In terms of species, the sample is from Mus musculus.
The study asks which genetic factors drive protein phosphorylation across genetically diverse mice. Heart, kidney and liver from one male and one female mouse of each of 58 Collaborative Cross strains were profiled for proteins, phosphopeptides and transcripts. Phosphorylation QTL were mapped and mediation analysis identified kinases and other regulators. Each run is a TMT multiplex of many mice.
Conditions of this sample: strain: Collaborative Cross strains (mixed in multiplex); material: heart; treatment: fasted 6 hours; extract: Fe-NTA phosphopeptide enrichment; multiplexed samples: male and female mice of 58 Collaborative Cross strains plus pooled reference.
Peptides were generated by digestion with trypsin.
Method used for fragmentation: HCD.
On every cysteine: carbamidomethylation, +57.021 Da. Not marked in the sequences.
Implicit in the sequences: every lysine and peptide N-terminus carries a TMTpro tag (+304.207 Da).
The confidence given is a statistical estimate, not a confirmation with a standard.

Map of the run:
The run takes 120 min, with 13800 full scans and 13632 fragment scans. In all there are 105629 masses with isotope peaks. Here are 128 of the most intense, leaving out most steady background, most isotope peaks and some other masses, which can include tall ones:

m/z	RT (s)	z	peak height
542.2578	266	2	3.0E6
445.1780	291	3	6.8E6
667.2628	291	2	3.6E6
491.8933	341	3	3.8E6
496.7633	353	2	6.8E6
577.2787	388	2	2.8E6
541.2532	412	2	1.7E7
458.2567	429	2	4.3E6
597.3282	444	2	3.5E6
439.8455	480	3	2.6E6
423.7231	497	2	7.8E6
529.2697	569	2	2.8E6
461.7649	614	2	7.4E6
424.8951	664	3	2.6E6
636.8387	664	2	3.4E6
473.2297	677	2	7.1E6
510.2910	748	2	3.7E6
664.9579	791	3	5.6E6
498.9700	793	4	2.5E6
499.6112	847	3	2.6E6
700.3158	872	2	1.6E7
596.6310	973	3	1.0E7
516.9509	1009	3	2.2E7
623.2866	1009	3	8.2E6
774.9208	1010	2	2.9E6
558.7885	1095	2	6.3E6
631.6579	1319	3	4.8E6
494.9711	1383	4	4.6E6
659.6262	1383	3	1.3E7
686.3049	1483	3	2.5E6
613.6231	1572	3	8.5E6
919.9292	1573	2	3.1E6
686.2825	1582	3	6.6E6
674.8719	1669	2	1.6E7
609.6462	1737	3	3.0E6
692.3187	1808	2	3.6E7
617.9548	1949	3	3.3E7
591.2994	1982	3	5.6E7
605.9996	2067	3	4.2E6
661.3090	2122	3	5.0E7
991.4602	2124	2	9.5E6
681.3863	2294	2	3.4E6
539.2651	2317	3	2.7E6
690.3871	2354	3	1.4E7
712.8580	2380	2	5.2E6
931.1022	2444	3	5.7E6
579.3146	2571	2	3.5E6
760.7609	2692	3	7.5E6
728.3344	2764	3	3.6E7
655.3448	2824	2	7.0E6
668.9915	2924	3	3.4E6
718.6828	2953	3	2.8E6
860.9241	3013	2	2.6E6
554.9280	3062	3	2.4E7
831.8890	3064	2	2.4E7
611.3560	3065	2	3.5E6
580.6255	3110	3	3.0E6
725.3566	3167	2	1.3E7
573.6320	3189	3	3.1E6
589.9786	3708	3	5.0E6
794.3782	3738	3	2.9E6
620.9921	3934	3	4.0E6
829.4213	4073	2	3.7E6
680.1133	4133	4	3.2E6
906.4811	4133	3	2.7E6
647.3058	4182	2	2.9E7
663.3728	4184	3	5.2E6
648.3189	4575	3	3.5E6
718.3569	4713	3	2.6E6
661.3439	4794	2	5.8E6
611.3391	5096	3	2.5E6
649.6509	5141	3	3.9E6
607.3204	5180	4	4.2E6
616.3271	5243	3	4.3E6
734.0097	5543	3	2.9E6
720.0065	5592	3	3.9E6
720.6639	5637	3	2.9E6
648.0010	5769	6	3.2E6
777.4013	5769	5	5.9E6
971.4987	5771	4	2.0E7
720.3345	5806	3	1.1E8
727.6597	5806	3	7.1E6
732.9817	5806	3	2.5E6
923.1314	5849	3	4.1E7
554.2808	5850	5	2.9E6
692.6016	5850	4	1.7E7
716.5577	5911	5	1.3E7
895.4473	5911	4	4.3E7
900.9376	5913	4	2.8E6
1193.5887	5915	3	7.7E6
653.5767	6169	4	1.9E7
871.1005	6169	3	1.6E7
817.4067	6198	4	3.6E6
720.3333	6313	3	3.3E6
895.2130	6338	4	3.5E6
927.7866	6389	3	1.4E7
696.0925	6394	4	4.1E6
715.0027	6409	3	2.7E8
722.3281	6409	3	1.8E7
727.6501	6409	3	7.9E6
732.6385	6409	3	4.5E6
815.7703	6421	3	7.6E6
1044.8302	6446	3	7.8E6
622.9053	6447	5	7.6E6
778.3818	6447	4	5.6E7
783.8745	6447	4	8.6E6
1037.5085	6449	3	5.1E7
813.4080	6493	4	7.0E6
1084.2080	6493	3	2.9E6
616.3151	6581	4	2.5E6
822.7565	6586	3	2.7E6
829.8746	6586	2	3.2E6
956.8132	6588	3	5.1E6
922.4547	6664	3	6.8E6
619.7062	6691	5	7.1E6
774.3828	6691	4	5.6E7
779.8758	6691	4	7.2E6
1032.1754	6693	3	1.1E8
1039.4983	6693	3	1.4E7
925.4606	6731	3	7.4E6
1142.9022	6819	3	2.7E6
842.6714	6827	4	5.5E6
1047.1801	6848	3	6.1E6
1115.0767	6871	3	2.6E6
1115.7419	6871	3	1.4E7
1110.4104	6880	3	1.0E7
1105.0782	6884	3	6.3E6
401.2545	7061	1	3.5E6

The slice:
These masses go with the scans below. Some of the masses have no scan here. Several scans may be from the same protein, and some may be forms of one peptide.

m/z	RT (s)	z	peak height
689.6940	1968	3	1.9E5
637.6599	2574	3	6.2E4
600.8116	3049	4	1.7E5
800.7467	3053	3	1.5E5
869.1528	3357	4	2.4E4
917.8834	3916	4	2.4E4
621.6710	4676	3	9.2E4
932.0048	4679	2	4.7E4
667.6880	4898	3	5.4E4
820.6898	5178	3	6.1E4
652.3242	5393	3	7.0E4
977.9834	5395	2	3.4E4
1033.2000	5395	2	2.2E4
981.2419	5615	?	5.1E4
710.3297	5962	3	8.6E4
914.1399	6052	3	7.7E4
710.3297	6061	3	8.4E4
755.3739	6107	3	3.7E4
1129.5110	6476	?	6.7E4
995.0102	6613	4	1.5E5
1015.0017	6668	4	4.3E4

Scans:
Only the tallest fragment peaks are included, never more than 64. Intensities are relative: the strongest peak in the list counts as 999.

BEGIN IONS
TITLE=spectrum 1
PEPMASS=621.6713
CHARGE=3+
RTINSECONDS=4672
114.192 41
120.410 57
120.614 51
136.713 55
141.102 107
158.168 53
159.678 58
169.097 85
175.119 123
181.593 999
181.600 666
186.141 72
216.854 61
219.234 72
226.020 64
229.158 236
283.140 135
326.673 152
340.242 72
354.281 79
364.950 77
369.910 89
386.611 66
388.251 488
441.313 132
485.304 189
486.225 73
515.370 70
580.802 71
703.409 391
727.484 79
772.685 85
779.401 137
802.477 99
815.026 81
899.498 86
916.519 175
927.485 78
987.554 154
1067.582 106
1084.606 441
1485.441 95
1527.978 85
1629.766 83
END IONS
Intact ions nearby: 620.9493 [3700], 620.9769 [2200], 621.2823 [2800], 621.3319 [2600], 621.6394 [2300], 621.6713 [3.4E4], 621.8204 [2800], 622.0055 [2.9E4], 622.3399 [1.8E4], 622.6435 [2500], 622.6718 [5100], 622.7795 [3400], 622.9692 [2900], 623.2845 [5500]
Peaks accounted for: [(175.119, "y1+ +R"), (703.409, "y7+"), (802.477, "y8+ +V"), (916.519, "y9+ +N"), (987.554, "y10+ +A"), (1084.606, "y11+ +P"), (486.225, "b1+ +T[Phospho]"), (779.401, "b4+ +PPV"), (899.498, "y9-NH3+"), (1067.582, "y11-NH3+"), (485.304, "b2-H3PO4+"), (283.140, "int. PAN")]
Peptide call: T[Phospho]PPVPANVSGATVLR (very high, 99%)
Source protein: Muscular LMNA-interacting protein (Mlip, Q5FW52)

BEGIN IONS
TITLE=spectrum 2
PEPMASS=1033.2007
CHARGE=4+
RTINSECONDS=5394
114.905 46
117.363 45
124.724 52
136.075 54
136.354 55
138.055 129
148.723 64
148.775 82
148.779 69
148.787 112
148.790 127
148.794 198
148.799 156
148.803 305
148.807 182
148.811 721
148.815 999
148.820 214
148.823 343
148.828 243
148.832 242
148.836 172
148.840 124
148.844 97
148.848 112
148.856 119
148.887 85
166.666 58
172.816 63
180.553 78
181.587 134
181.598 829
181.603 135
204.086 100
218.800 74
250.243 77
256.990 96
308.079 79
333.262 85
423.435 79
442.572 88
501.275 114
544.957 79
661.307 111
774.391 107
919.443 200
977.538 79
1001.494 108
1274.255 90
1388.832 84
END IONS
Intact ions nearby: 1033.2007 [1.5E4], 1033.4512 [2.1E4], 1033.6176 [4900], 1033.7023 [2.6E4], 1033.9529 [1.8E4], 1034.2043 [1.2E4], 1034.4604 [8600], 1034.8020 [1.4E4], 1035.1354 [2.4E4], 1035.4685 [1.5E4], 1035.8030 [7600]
Peaks accounted for: [(501.275, "y4+"), (661.307, "y5+ +C"), (774.391, "y6+ +L"), (919.443, "b6+"), (136.075, "immonium Y")]
Peptide call: GAEQDNPNQY[Phospho]SWGENYAASSGLMSTSPELCPTQR (very low, 30%); GAEQDNPNQYSWGENY[Phospho]AASSGLMSTSPELCPTQR (very low, 20%); GAEQDNPNQYSWGENYAASSGLMSTS[Phospho]PELCPTQR (very low, 5%)
Localization is not certain.
Source protein: 4'-phosphopantetheine phosphatase (Pank4, Q80YV4), if the peptide is right

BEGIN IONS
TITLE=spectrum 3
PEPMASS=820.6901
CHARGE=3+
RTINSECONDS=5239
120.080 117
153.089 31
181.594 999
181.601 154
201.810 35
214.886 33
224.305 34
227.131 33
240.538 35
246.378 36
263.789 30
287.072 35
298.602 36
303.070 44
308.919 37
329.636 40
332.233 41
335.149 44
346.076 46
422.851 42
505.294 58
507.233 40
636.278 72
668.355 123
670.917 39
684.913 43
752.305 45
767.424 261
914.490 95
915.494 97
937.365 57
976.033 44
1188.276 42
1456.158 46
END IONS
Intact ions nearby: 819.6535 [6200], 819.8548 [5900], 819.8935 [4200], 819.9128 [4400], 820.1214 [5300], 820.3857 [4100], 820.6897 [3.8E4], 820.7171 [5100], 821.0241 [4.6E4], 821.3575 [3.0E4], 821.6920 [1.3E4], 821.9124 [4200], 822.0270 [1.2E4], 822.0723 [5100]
Peaks accounted for: [(335.149, "y2+ +CR"), (507.233, "y4+ +AT"), (636.278, "y5+ +E"), (937.365, "y8+ +GED"), (505.294, "b2+ +AE"), (668.355, "b3+ +Y"), (767.424, "b4+ +V"), (914.490, "b5+ +F"), (120.080, "immonium F"), (915.494, "b5+ isotope")]
Peptide call: AEYVFIVDS[Phospho]DGEDEATCR (high, 90%)
Source protein: Muscular LMNA-interacting protein (Mlip, Q5FW52)

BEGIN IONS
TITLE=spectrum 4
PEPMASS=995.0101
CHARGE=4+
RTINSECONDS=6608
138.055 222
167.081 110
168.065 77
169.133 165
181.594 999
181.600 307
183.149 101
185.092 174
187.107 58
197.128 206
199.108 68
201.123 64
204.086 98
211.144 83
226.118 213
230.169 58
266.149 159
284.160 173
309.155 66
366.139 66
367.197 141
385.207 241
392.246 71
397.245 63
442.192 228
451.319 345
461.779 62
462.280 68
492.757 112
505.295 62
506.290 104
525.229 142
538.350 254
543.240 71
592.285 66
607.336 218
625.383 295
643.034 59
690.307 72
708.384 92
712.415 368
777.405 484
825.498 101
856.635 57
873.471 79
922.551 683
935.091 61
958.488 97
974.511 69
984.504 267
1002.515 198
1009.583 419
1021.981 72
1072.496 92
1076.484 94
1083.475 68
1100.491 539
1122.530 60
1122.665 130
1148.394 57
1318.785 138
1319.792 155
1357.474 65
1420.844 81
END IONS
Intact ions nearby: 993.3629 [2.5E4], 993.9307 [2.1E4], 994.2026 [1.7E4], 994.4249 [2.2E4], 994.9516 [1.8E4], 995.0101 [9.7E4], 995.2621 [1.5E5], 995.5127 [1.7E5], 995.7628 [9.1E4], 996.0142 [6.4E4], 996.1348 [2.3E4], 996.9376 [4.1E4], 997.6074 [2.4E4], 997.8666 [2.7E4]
Peaks accounted for: [(451.319, "y1+ +K"), (538.350, "y2+ +S"), (625.383, "y3+ +S"), (712.415, "y4+ +S"), (825.498, "y5+ +L"), (922.551, "y6+ +P"), (461.779, "y6++"), (1009.583, "y7+ +S"), (505.295, "y7++"), (1122.665, "y8+ +L"), (1318.785, "y10+ +PV"), (392.246, "b1+ +S"), (506.290, "b2+ +N"), (607.336, "b3+ +T"), (708.384, "b4+ +T"), (1100.491, "b7+ +S[Phospho]PQ"), (777.405, "b5-H3PO4+"), (1002.515, "b7-H3PO4+"), (1083.475, "b7-NH3+"), (1072.496, "a7+"), (167.081, "int. PS-H2O"), (169.133, "int. VP-CO"), (183.149, "int. PL-CO"), (185.092, "int. PS"), (187.107, "int. SV"), (197.128, "int. VP"), (199.108, "int. TP"), (201.123, "int. SL"), (211.144, "int. PL"), (226.118, "int. PQ"), (266.149, "int. VPS-H2O"), (284.160, "int. VPS"), (385.207, "int. PSVT"), (397.245, "int. VTPV"), (442.192, "int. PQTD"), (543.240, "int. PQTDT"), (690.307, "int. PQTDTF"), (462.280, "y6++ isotope"), (1319.792, "y10+ isotope")]
Peptide call: SNTTS[Phospho]PQPQTDTFSLADVPSVTPVLSPLSSSK (high, 90%)
Source protein: Muscular LMNA-interacting protein (Mlip, Q5FW52)

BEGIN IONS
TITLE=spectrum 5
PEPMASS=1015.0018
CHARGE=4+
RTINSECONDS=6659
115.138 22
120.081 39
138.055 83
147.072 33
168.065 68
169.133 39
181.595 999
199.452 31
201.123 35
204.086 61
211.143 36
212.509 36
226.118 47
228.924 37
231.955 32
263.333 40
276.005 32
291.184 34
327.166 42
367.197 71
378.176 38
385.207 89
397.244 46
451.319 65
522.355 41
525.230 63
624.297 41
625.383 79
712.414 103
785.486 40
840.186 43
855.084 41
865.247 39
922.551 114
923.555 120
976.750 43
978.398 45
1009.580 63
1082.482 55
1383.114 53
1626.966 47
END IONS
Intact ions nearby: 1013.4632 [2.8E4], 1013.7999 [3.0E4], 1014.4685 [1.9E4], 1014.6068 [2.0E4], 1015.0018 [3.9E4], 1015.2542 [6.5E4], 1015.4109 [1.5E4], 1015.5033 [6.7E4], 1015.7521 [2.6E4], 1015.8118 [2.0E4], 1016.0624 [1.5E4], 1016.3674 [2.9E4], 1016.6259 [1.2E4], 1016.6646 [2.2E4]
Peaks accounted for: [(451.319, "y1+ +K"), (625.383, "y3+ +SS"), (712.414, "y4+ +S"), (922.551, "y6+ +PL"), (1009.580, "y7+ +S"), (1082.482, "b7-H3PO4+"), (120.081, "immonium F"), (923.555, "y6+ isotope")]
Peptide call: S[Phospho]NTTS[Phospho]PQPQTDTFSLADVPSVTPVLSPLSSSK (very low, 10%); SNTT[Phospho]S[Phospho]PQPQTDTFSLADVPSVTPVLSPLSSSK (very low, 10%); SNT[Phospho]TS[Phospho]PQPQTDTFSLADVPSVTPVLSPLSSSK (very low, 10%); SNTTS[Phospho]PQPQTDTFSLADVPSVT[Phospho]PVLSPLSSSK (very low, 10%)
Localization is not certain.
Source protein: Muscular LMNA-interacting protein (Mlip, Q5FW52), if the peptide is right

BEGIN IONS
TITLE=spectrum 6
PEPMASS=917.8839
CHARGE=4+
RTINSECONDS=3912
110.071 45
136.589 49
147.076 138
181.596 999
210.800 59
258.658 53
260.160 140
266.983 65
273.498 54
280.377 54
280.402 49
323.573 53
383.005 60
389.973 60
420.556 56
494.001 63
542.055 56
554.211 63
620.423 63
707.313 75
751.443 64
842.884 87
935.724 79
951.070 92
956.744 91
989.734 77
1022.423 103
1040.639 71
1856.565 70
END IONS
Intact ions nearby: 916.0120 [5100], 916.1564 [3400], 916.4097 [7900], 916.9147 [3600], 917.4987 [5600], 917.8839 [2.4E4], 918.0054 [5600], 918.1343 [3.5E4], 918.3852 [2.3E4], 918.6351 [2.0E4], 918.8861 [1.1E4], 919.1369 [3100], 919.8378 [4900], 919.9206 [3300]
Peaks accounted for: [(147.076, "y1+ +Q"), (260.160, "y2+ +L"), (707.313, "b4+"), (1022.423, "b7+ +EEG"), (951.070, "b22+++"), (842.884, "b13-H3PO4++"), (110.071, "immonium H")]
Peptide call: DDGDEEGLLTHS[Phospho]EEELEHSQDTDAEDGALQ (very low, 30%); DDGDEEGLLT[Phospho]HSEEELEHSQDTDAEDGALQ (very low, 15%); DDGDEEGLLTHSEEELEHS[Phospho]QDTDAEDGALQ (very low, 10%)
Localization is not certain.
Source protein: RNA-binding protein Raly (Raly, Q64012), if the peptide is right

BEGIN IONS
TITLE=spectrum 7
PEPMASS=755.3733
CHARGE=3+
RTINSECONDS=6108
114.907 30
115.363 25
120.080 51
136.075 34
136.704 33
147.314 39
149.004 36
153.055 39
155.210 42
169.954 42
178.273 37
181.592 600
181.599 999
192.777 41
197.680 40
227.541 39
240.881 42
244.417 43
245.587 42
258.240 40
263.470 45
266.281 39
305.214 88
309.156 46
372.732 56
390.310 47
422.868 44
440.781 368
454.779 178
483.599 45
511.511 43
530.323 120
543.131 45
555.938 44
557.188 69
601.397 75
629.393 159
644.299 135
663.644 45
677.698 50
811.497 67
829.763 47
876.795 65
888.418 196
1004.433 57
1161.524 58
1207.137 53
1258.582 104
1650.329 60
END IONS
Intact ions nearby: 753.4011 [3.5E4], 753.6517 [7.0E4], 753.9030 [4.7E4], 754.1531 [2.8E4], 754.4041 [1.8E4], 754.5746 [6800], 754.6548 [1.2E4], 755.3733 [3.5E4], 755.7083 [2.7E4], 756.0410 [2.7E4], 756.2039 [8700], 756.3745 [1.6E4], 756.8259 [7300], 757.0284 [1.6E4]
Peaks accounted for: [(644.299, "y5+"), (888.418, "y7+ +PF"), (1161.524, "y9+ +CL"), (1258.582, "y10+ +P"), (530.323, "b2+ +PQ"), (629.393, "b3+ +V"), (811.497, "b5-H3PO4+"), (601.397, "a3+"), (120.080, "immonium F"), (305.214, "intact tag")]
Peptide call: PQVLS[Phospho]PPCLPFPQEDR (high, 90%)
Source protein: Sorbin and SH3 domain containing 1 (Sorbs1, A0A668KLG2)

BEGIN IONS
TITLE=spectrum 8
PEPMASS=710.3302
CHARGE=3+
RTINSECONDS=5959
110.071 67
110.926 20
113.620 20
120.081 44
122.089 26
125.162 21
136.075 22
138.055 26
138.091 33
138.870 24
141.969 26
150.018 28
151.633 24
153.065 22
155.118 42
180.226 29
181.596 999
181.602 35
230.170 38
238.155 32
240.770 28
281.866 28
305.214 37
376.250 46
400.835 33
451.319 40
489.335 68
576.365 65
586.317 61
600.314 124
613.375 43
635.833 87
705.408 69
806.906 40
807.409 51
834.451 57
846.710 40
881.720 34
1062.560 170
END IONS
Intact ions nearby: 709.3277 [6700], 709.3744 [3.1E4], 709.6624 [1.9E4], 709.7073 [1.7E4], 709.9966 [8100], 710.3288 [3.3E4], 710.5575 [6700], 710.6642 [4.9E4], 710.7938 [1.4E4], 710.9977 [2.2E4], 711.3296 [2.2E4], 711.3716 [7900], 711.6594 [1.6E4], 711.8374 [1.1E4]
Peaks accounted for: [(376.250, "b1+ +A"), (489.335, "b2+ +I"), (576.365, "b3+ +S"), (110.071, "immonium H"), (305.214, "intact tag")]
Peptide call: AISDELDHALNDMTS[Phospho]I (low, 40%); AISDELDHALNDMT[Phospho]SI (very low, 20%)
Localization is not certain.
Source protein: Tropomyosin alpha-3 chain (Tpm3, P21107), if the peptide is right

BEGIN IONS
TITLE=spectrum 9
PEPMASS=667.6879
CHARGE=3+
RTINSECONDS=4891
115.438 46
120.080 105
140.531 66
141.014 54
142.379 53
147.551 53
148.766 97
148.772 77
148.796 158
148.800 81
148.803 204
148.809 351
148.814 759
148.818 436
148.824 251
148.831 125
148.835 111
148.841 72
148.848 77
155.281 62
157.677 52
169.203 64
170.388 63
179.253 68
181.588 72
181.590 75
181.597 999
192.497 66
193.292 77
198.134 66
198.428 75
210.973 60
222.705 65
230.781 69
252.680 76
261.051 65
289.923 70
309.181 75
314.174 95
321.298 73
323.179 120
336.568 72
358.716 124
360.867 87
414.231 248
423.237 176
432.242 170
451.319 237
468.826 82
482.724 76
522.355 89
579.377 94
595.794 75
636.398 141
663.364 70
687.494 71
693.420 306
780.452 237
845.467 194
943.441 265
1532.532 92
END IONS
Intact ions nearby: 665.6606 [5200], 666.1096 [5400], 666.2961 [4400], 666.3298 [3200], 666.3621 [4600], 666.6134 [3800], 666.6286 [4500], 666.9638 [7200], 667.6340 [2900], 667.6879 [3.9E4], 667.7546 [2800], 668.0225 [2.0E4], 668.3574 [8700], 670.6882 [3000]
Peaks accounted for: [(451.319, "y1+ +K"), (522.355, "y2+ +A"), (579.377, "y3+ +G"), (636.398, "y4+ +G"), (693.420, "y5+ +G"), (780.452, "y6+ +S"), (663.364, "b4-H3PO4+"), (943.441, "b6-H2O+"), (120.080, "immonium F")]
Peptide call: STS[Phospho]TVTLFSGGGAK (low, 40%); STST[Phospho]VTLFSGGGAK (very low, 25%); ST[Phospho]STVTLFSGGGAK (very low, 20%); S[Phospho]TSTVTLFSGGGAK (very low, 15%)
Localization is not certain.
Source protein: Myocardial zonula adherens protein (Myzap, Q3UIJ9)

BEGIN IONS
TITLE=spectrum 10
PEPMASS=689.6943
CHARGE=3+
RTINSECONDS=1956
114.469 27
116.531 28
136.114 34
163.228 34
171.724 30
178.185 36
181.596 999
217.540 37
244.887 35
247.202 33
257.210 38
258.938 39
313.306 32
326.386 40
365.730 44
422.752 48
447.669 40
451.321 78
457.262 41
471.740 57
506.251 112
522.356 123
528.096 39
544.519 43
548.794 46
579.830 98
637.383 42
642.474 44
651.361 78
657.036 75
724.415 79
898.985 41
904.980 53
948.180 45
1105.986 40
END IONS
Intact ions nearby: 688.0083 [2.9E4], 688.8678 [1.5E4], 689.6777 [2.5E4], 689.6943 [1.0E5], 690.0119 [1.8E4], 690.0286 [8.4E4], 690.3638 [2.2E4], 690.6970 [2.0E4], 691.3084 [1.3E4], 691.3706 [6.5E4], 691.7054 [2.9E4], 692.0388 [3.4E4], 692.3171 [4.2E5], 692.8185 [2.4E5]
Peaks accounted for: [(451.321, "y1+ +K"), (522.356, "y2+ +A"), (637.383, "y3+ +D"), (724.415, "y4+ +S"), (471.740, "b5++"), (365.730, "b4-H3PO4++"), (422.752, "b5-H3PO4++"), (506.251, "b6-H2O++"), (579.830, "b8-H3PO4++"), (657.036, "parent-H3PO4+++")]
Peptide call: RSS[Phospho]LNSINSSDAK (low, 50%); RS[Phospho]SLNSINSSDAK (low, 50%)
Localization is not certain.
Source protein: Dual specificity calcium/calmodulin-dependent 3',5'-cyclic nucleotide phosphodiesterase 1C (Pde1c, Q64338)

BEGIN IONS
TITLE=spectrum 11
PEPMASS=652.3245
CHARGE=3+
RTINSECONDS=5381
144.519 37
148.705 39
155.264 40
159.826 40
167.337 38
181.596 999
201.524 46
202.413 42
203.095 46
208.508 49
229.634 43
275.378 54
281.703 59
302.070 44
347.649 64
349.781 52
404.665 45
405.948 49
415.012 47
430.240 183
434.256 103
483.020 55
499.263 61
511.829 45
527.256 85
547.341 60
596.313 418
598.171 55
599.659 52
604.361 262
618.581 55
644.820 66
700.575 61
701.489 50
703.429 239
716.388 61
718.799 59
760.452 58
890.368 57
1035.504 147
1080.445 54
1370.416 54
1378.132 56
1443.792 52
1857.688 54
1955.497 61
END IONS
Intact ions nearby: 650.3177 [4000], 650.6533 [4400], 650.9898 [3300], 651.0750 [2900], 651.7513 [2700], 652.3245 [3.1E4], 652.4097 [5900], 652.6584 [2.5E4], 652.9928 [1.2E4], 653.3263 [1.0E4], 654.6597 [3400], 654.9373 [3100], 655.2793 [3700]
Peaks accounted for: [(430.240, "y4+"), (347.649, "y6++ +PS[Phospho]"), (434.256, "b1+ +E"), (547.341, "b2+ +I"), (604.361, "b3+ +G"), (703.429, "b4+ +V"), (760.452, "b5+ +G"), (1035.504, "b7+ +CD"), (499.263, "y5-H3PO4+"), (596.313, "y6-H3PO4+")]
Peptide call: EIGVGCDLLPS[Phospho]PTGR (very high, 99%)
Source protein: Myocardial zonula adherens protein (Myzap, Q3UIJ9)

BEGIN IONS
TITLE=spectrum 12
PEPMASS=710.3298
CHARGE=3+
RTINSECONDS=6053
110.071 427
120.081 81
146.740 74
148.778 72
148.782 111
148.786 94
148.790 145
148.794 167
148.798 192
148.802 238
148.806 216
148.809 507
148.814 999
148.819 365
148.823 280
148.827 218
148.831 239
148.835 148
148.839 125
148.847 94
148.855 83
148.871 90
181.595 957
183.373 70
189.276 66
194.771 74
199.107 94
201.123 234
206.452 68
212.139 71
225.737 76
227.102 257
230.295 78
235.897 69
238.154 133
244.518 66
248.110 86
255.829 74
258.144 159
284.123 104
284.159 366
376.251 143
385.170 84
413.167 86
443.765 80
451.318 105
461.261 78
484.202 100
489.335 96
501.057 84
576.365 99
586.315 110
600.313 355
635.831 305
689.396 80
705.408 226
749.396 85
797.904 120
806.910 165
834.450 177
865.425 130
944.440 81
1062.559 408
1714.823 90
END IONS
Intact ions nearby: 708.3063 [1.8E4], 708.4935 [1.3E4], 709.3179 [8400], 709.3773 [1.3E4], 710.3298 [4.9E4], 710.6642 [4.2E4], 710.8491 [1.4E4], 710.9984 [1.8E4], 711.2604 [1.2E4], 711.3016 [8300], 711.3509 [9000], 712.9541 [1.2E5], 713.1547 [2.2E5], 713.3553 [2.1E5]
Peaks accounted for: [(376.251, "b1+ +A"), (489.335, "b2+ +I"), (576.365, "b3+ +S"), (865.425, "b13++"), (201.123, "y2-H3PO4+"), (110.071, "immonium H")]
Peptide call: AISDELDHALNDMTS[Phospho]I (moderate, 65%); AISDELDHALNDMT[Phospho]SI (very low, 25%)
Localization is not certain.
Source protein: Tropomyosin alpha-3 chain (Tpm3, P21107)

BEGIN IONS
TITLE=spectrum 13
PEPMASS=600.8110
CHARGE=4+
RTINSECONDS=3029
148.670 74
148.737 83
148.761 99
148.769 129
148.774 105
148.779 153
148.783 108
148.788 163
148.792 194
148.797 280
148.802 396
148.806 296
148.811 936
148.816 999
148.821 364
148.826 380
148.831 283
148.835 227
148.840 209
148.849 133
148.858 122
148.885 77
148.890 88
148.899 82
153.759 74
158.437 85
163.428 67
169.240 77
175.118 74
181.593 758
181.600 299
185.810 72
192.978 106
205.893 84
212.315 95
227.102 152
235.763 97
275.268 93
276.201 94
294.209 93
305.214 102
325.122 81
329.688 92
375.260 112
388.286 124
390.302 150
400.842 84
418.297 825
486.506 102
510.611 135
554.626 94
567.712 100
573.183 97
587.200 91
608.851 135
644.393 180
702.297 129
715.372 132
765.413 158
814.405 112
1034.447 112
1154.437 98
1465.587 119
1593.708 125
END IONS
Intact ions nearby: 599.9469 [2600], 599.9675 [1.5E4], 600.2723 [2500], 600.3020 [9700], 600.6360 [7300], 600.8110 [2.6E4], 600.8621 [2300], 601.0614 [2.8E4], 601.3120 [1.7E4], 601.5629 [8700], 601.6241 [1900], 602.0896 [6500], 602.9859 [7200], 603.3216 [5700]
Peaks accounted for: [(175.118, "y1+ +R"), (715.372, "y6+"), (814.405, "y11++"), (418.297, "b1+ +I"), (644.393, "b3+ +PE"), (608.851, "y8-H3PO4++"), (765.413, "y11-H3PO4++"), (390.302, "a1+"), (305.214, "intact tag")]
Peptide call: IPEEPTDKS[Phospho]PETVNR (high, 90%)
Source protein: Muscular LMNA-interacting protein (Mlip, Q5FW52)

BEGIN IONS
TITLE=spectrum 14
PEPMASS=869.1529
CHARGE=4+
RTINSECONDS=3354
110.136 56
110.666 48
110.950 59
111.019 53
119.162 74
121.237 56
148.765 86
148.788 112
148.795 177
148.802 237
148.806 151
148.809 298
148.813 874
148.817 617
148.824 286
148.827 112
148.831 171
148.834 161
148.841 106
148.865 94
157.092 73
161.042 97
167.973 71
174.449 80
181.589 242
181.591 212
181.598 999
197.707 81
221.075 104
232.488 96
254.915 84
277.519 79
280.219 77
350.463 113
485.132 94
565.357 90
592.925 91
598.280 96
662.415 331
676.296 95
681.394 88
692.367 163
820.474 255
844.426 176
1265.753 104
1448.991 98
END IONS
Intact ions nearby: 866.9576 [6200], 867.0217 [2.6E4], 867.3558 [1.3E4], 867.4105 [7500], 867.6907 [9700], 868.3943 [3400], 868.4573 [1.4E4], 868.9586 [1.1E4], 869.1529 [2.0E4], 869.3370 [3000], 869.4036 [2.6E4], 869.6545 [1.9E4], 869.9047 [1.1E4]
Peaks accounted for: [(565.357, "y2+ +NK"), (662.415, "y3+ +P"), (844.426, "y14++"), (676.296, "b3+ +GS[Phospho]F"), (692.367, "b4-H3PO4+")]
Peptide call: GS[Phospho]FNPGDASGPEAAGSPPEEGGTSEAAPNK (low, 60%)
Source protein: Rho GTPase-activating protein 45 (Arhgap45, Q3TBD2), if the peptide is right

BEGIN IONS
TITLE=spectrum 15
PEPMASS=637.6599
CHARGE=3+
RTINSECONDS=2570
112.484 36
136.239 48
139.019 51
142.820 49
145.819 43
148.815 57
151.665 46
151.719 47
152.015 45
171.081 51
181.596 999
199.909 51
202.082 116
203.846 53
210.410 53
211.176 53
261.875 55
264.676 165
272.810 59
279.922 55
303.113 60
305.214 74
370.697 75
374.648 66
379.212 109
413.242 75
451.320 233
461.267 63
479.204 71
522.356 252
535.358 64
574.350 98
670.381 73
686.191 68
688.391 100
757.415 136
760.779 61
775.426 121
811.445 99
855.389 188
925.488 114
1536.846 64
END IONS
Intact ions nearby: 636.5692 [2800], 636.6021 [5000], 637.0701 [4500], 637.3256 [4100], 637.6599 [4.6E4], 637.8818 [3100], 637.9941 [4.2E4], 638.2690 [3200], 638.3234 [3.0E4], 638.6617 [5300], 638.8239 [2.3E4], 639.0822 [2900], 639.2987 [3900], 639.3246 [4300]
Peaks accounted for: [(451.320, "y1+ +K"), (522.356, "y2+ +A"), (811.445, "y5+ +SSD"), (925.488, "y6+ +N"), (461.267, "b2-H3PO4+"), (574.350, "b3-H3PO4+"), (688.391, "b4-H3PO4+"), (775.426, "b5-H3PO4+"), (855.389, "b5-H2O+"), (305.214, "intact tag")]
Peptide call: SS[Phospho]LNSINSSDAK (low, 60%); S[Phospho]SLNSINSSDAK (very low, 35%)
Localization is not certain.
Source protein: Dual specificity calcium/calmodulin-dependent 3',5'-cyclic nucleotide phosphodiesterase 1C (Pde1c, Q64338)

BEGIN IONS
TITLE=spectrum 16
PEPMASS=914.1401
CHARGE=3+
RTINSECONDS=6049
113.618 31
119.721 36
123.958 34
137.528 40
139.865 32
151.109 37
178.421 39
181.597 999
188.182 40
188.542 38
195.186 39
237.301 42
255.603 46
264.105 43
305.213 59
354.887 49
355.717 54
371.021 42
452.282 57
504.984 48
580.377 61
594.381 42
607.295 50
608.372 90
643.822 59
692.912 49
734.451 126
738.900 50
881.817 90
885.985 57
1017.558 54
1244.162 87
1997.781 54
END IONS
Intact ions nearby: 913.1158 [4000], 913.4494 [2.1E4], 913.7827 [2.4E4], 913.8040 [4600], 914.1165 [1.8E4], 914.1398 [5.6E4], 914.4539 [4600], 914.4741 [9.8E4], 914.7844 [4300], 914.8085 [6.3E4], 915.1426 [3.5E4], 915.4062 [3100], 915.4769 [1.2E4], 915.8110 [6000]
Peaks accounted for: [(734.451, "y3+ +PWK"), (1017.558, "y6+ +PGE"), (452.282, "b1+ +F"), (608.372, "b3+ +GV"), (580.377, "a3+"), (305.213, "intact tag")]
Peptide call: FGVPAEGRS[Phospho]PPPFPGEPWK (low, 60%)
Source protein: Heat shock protein beta-8 (Hspb8, Q9JK92), if the peptide is right

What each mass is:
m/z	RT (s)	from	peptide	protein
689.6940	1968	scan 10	RSS[Phospho]LNSINSSDAK (site uncertain)	Pde1c
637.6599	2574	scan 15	SS[Phospho]LNSINSSDAK (site uncertain)	Pde1c
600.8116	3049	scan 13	IPEEPTDKS[Phospho]PETVNR	Mlip
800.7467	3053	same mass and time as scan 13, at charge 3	IPEEPTDKS[Phospho]PETVNR	Mlip
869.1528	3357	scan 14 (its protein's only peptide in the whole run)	GS[Phospho]FNPGDASGPEAAGSPPEEGGTSEAAPNK (uncertain)	Arhgap45, if the peptide is right (rests on one peptide)
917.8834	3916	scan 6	DDGDEEGLLTHS[Phospho]EEELEHSQDTDAEDGALQ (only a guess)	Raly, if the peptide is right
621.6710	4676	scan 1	T[Phospho]PPVPANVSGATVLR	Mlip
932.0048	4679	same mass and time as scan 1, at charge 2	T[Phospho]PPVPANVSGATVLR	Mlip
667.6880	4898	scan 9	STS[Phospho]TVTLFSGGGAK (site uncertain)	Myzap
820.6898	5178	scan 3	AEYVFIVDS[Phospho]DGEDEATCR	Mlip
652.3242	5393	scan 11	EIGVGCDLLPS[Phospho]PTGR	Myzap
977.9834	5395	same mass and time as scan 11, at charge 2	EIGVGCDLLPS[Phospho]PTGR	Myzap
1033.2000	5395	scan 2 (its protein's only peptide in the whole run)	GAEQDNPNQY[Phospho]SWGENYAASSGLMSTSPELCPTQR (only a guess)	Pank4, if the peptide is right (rests on one peptide)
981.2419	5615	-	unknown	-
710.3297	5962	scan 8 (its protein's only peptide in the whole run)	AISDELDHALNDMTS[Phospho]I (only a guess)	Tpm3, if the peptide is right (rests on one peptide)
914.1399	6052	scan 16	FGVPAEGRS[Phospho]PPPFPGEPWK (uncertain)	Hspb8, if the peptide is right
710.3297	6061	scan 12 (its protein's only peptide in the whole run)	AISDELDHALNDMTS[Phospho]I (site uncertain)	Tpm3 (rests on one peptide)
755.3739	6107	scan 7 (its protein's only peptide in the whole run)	PQVLS[Phospho]PPCLPFPQEDR	Sorbs1 (rests on one peptide)
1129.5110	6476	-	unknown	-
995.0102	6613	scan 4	SNTTS[Phospho]PQPQTDTFSLADVPSVTPVLSPLSSSK	Mlip
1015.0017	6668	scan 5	S[Phospho]NTTS[Phospho]PQPQTDTFSLADVPSVTPVLSPLSSSK (only a guess)	Mlip, if the peptide is right

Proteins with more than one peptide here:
- Scans 1, 3, 4 and 13: 4 peptides of Muscular LMNA-interacting protein (Mlip, Q5FW52). These scans cover residues 53-67, 121-138, 225-239 and 511-542 of its 967 residues. Scan 5 may belong here too.
- Scans 9 and 11: 2 peptides of Myocardial zonula adherens protein (Myzap, Q3UIJ9). These scans cover residues 4-17 and 425-439 of its 466 residues.
- Scans 10 and 15: 2 peptides of Dual specificity calcium/calmodulin-dependent 3',5'-cyclic nucleotide phosphodiesterase 1C (Pde1c, Q64338). These scans cover residues 467-479 of its 706 residues.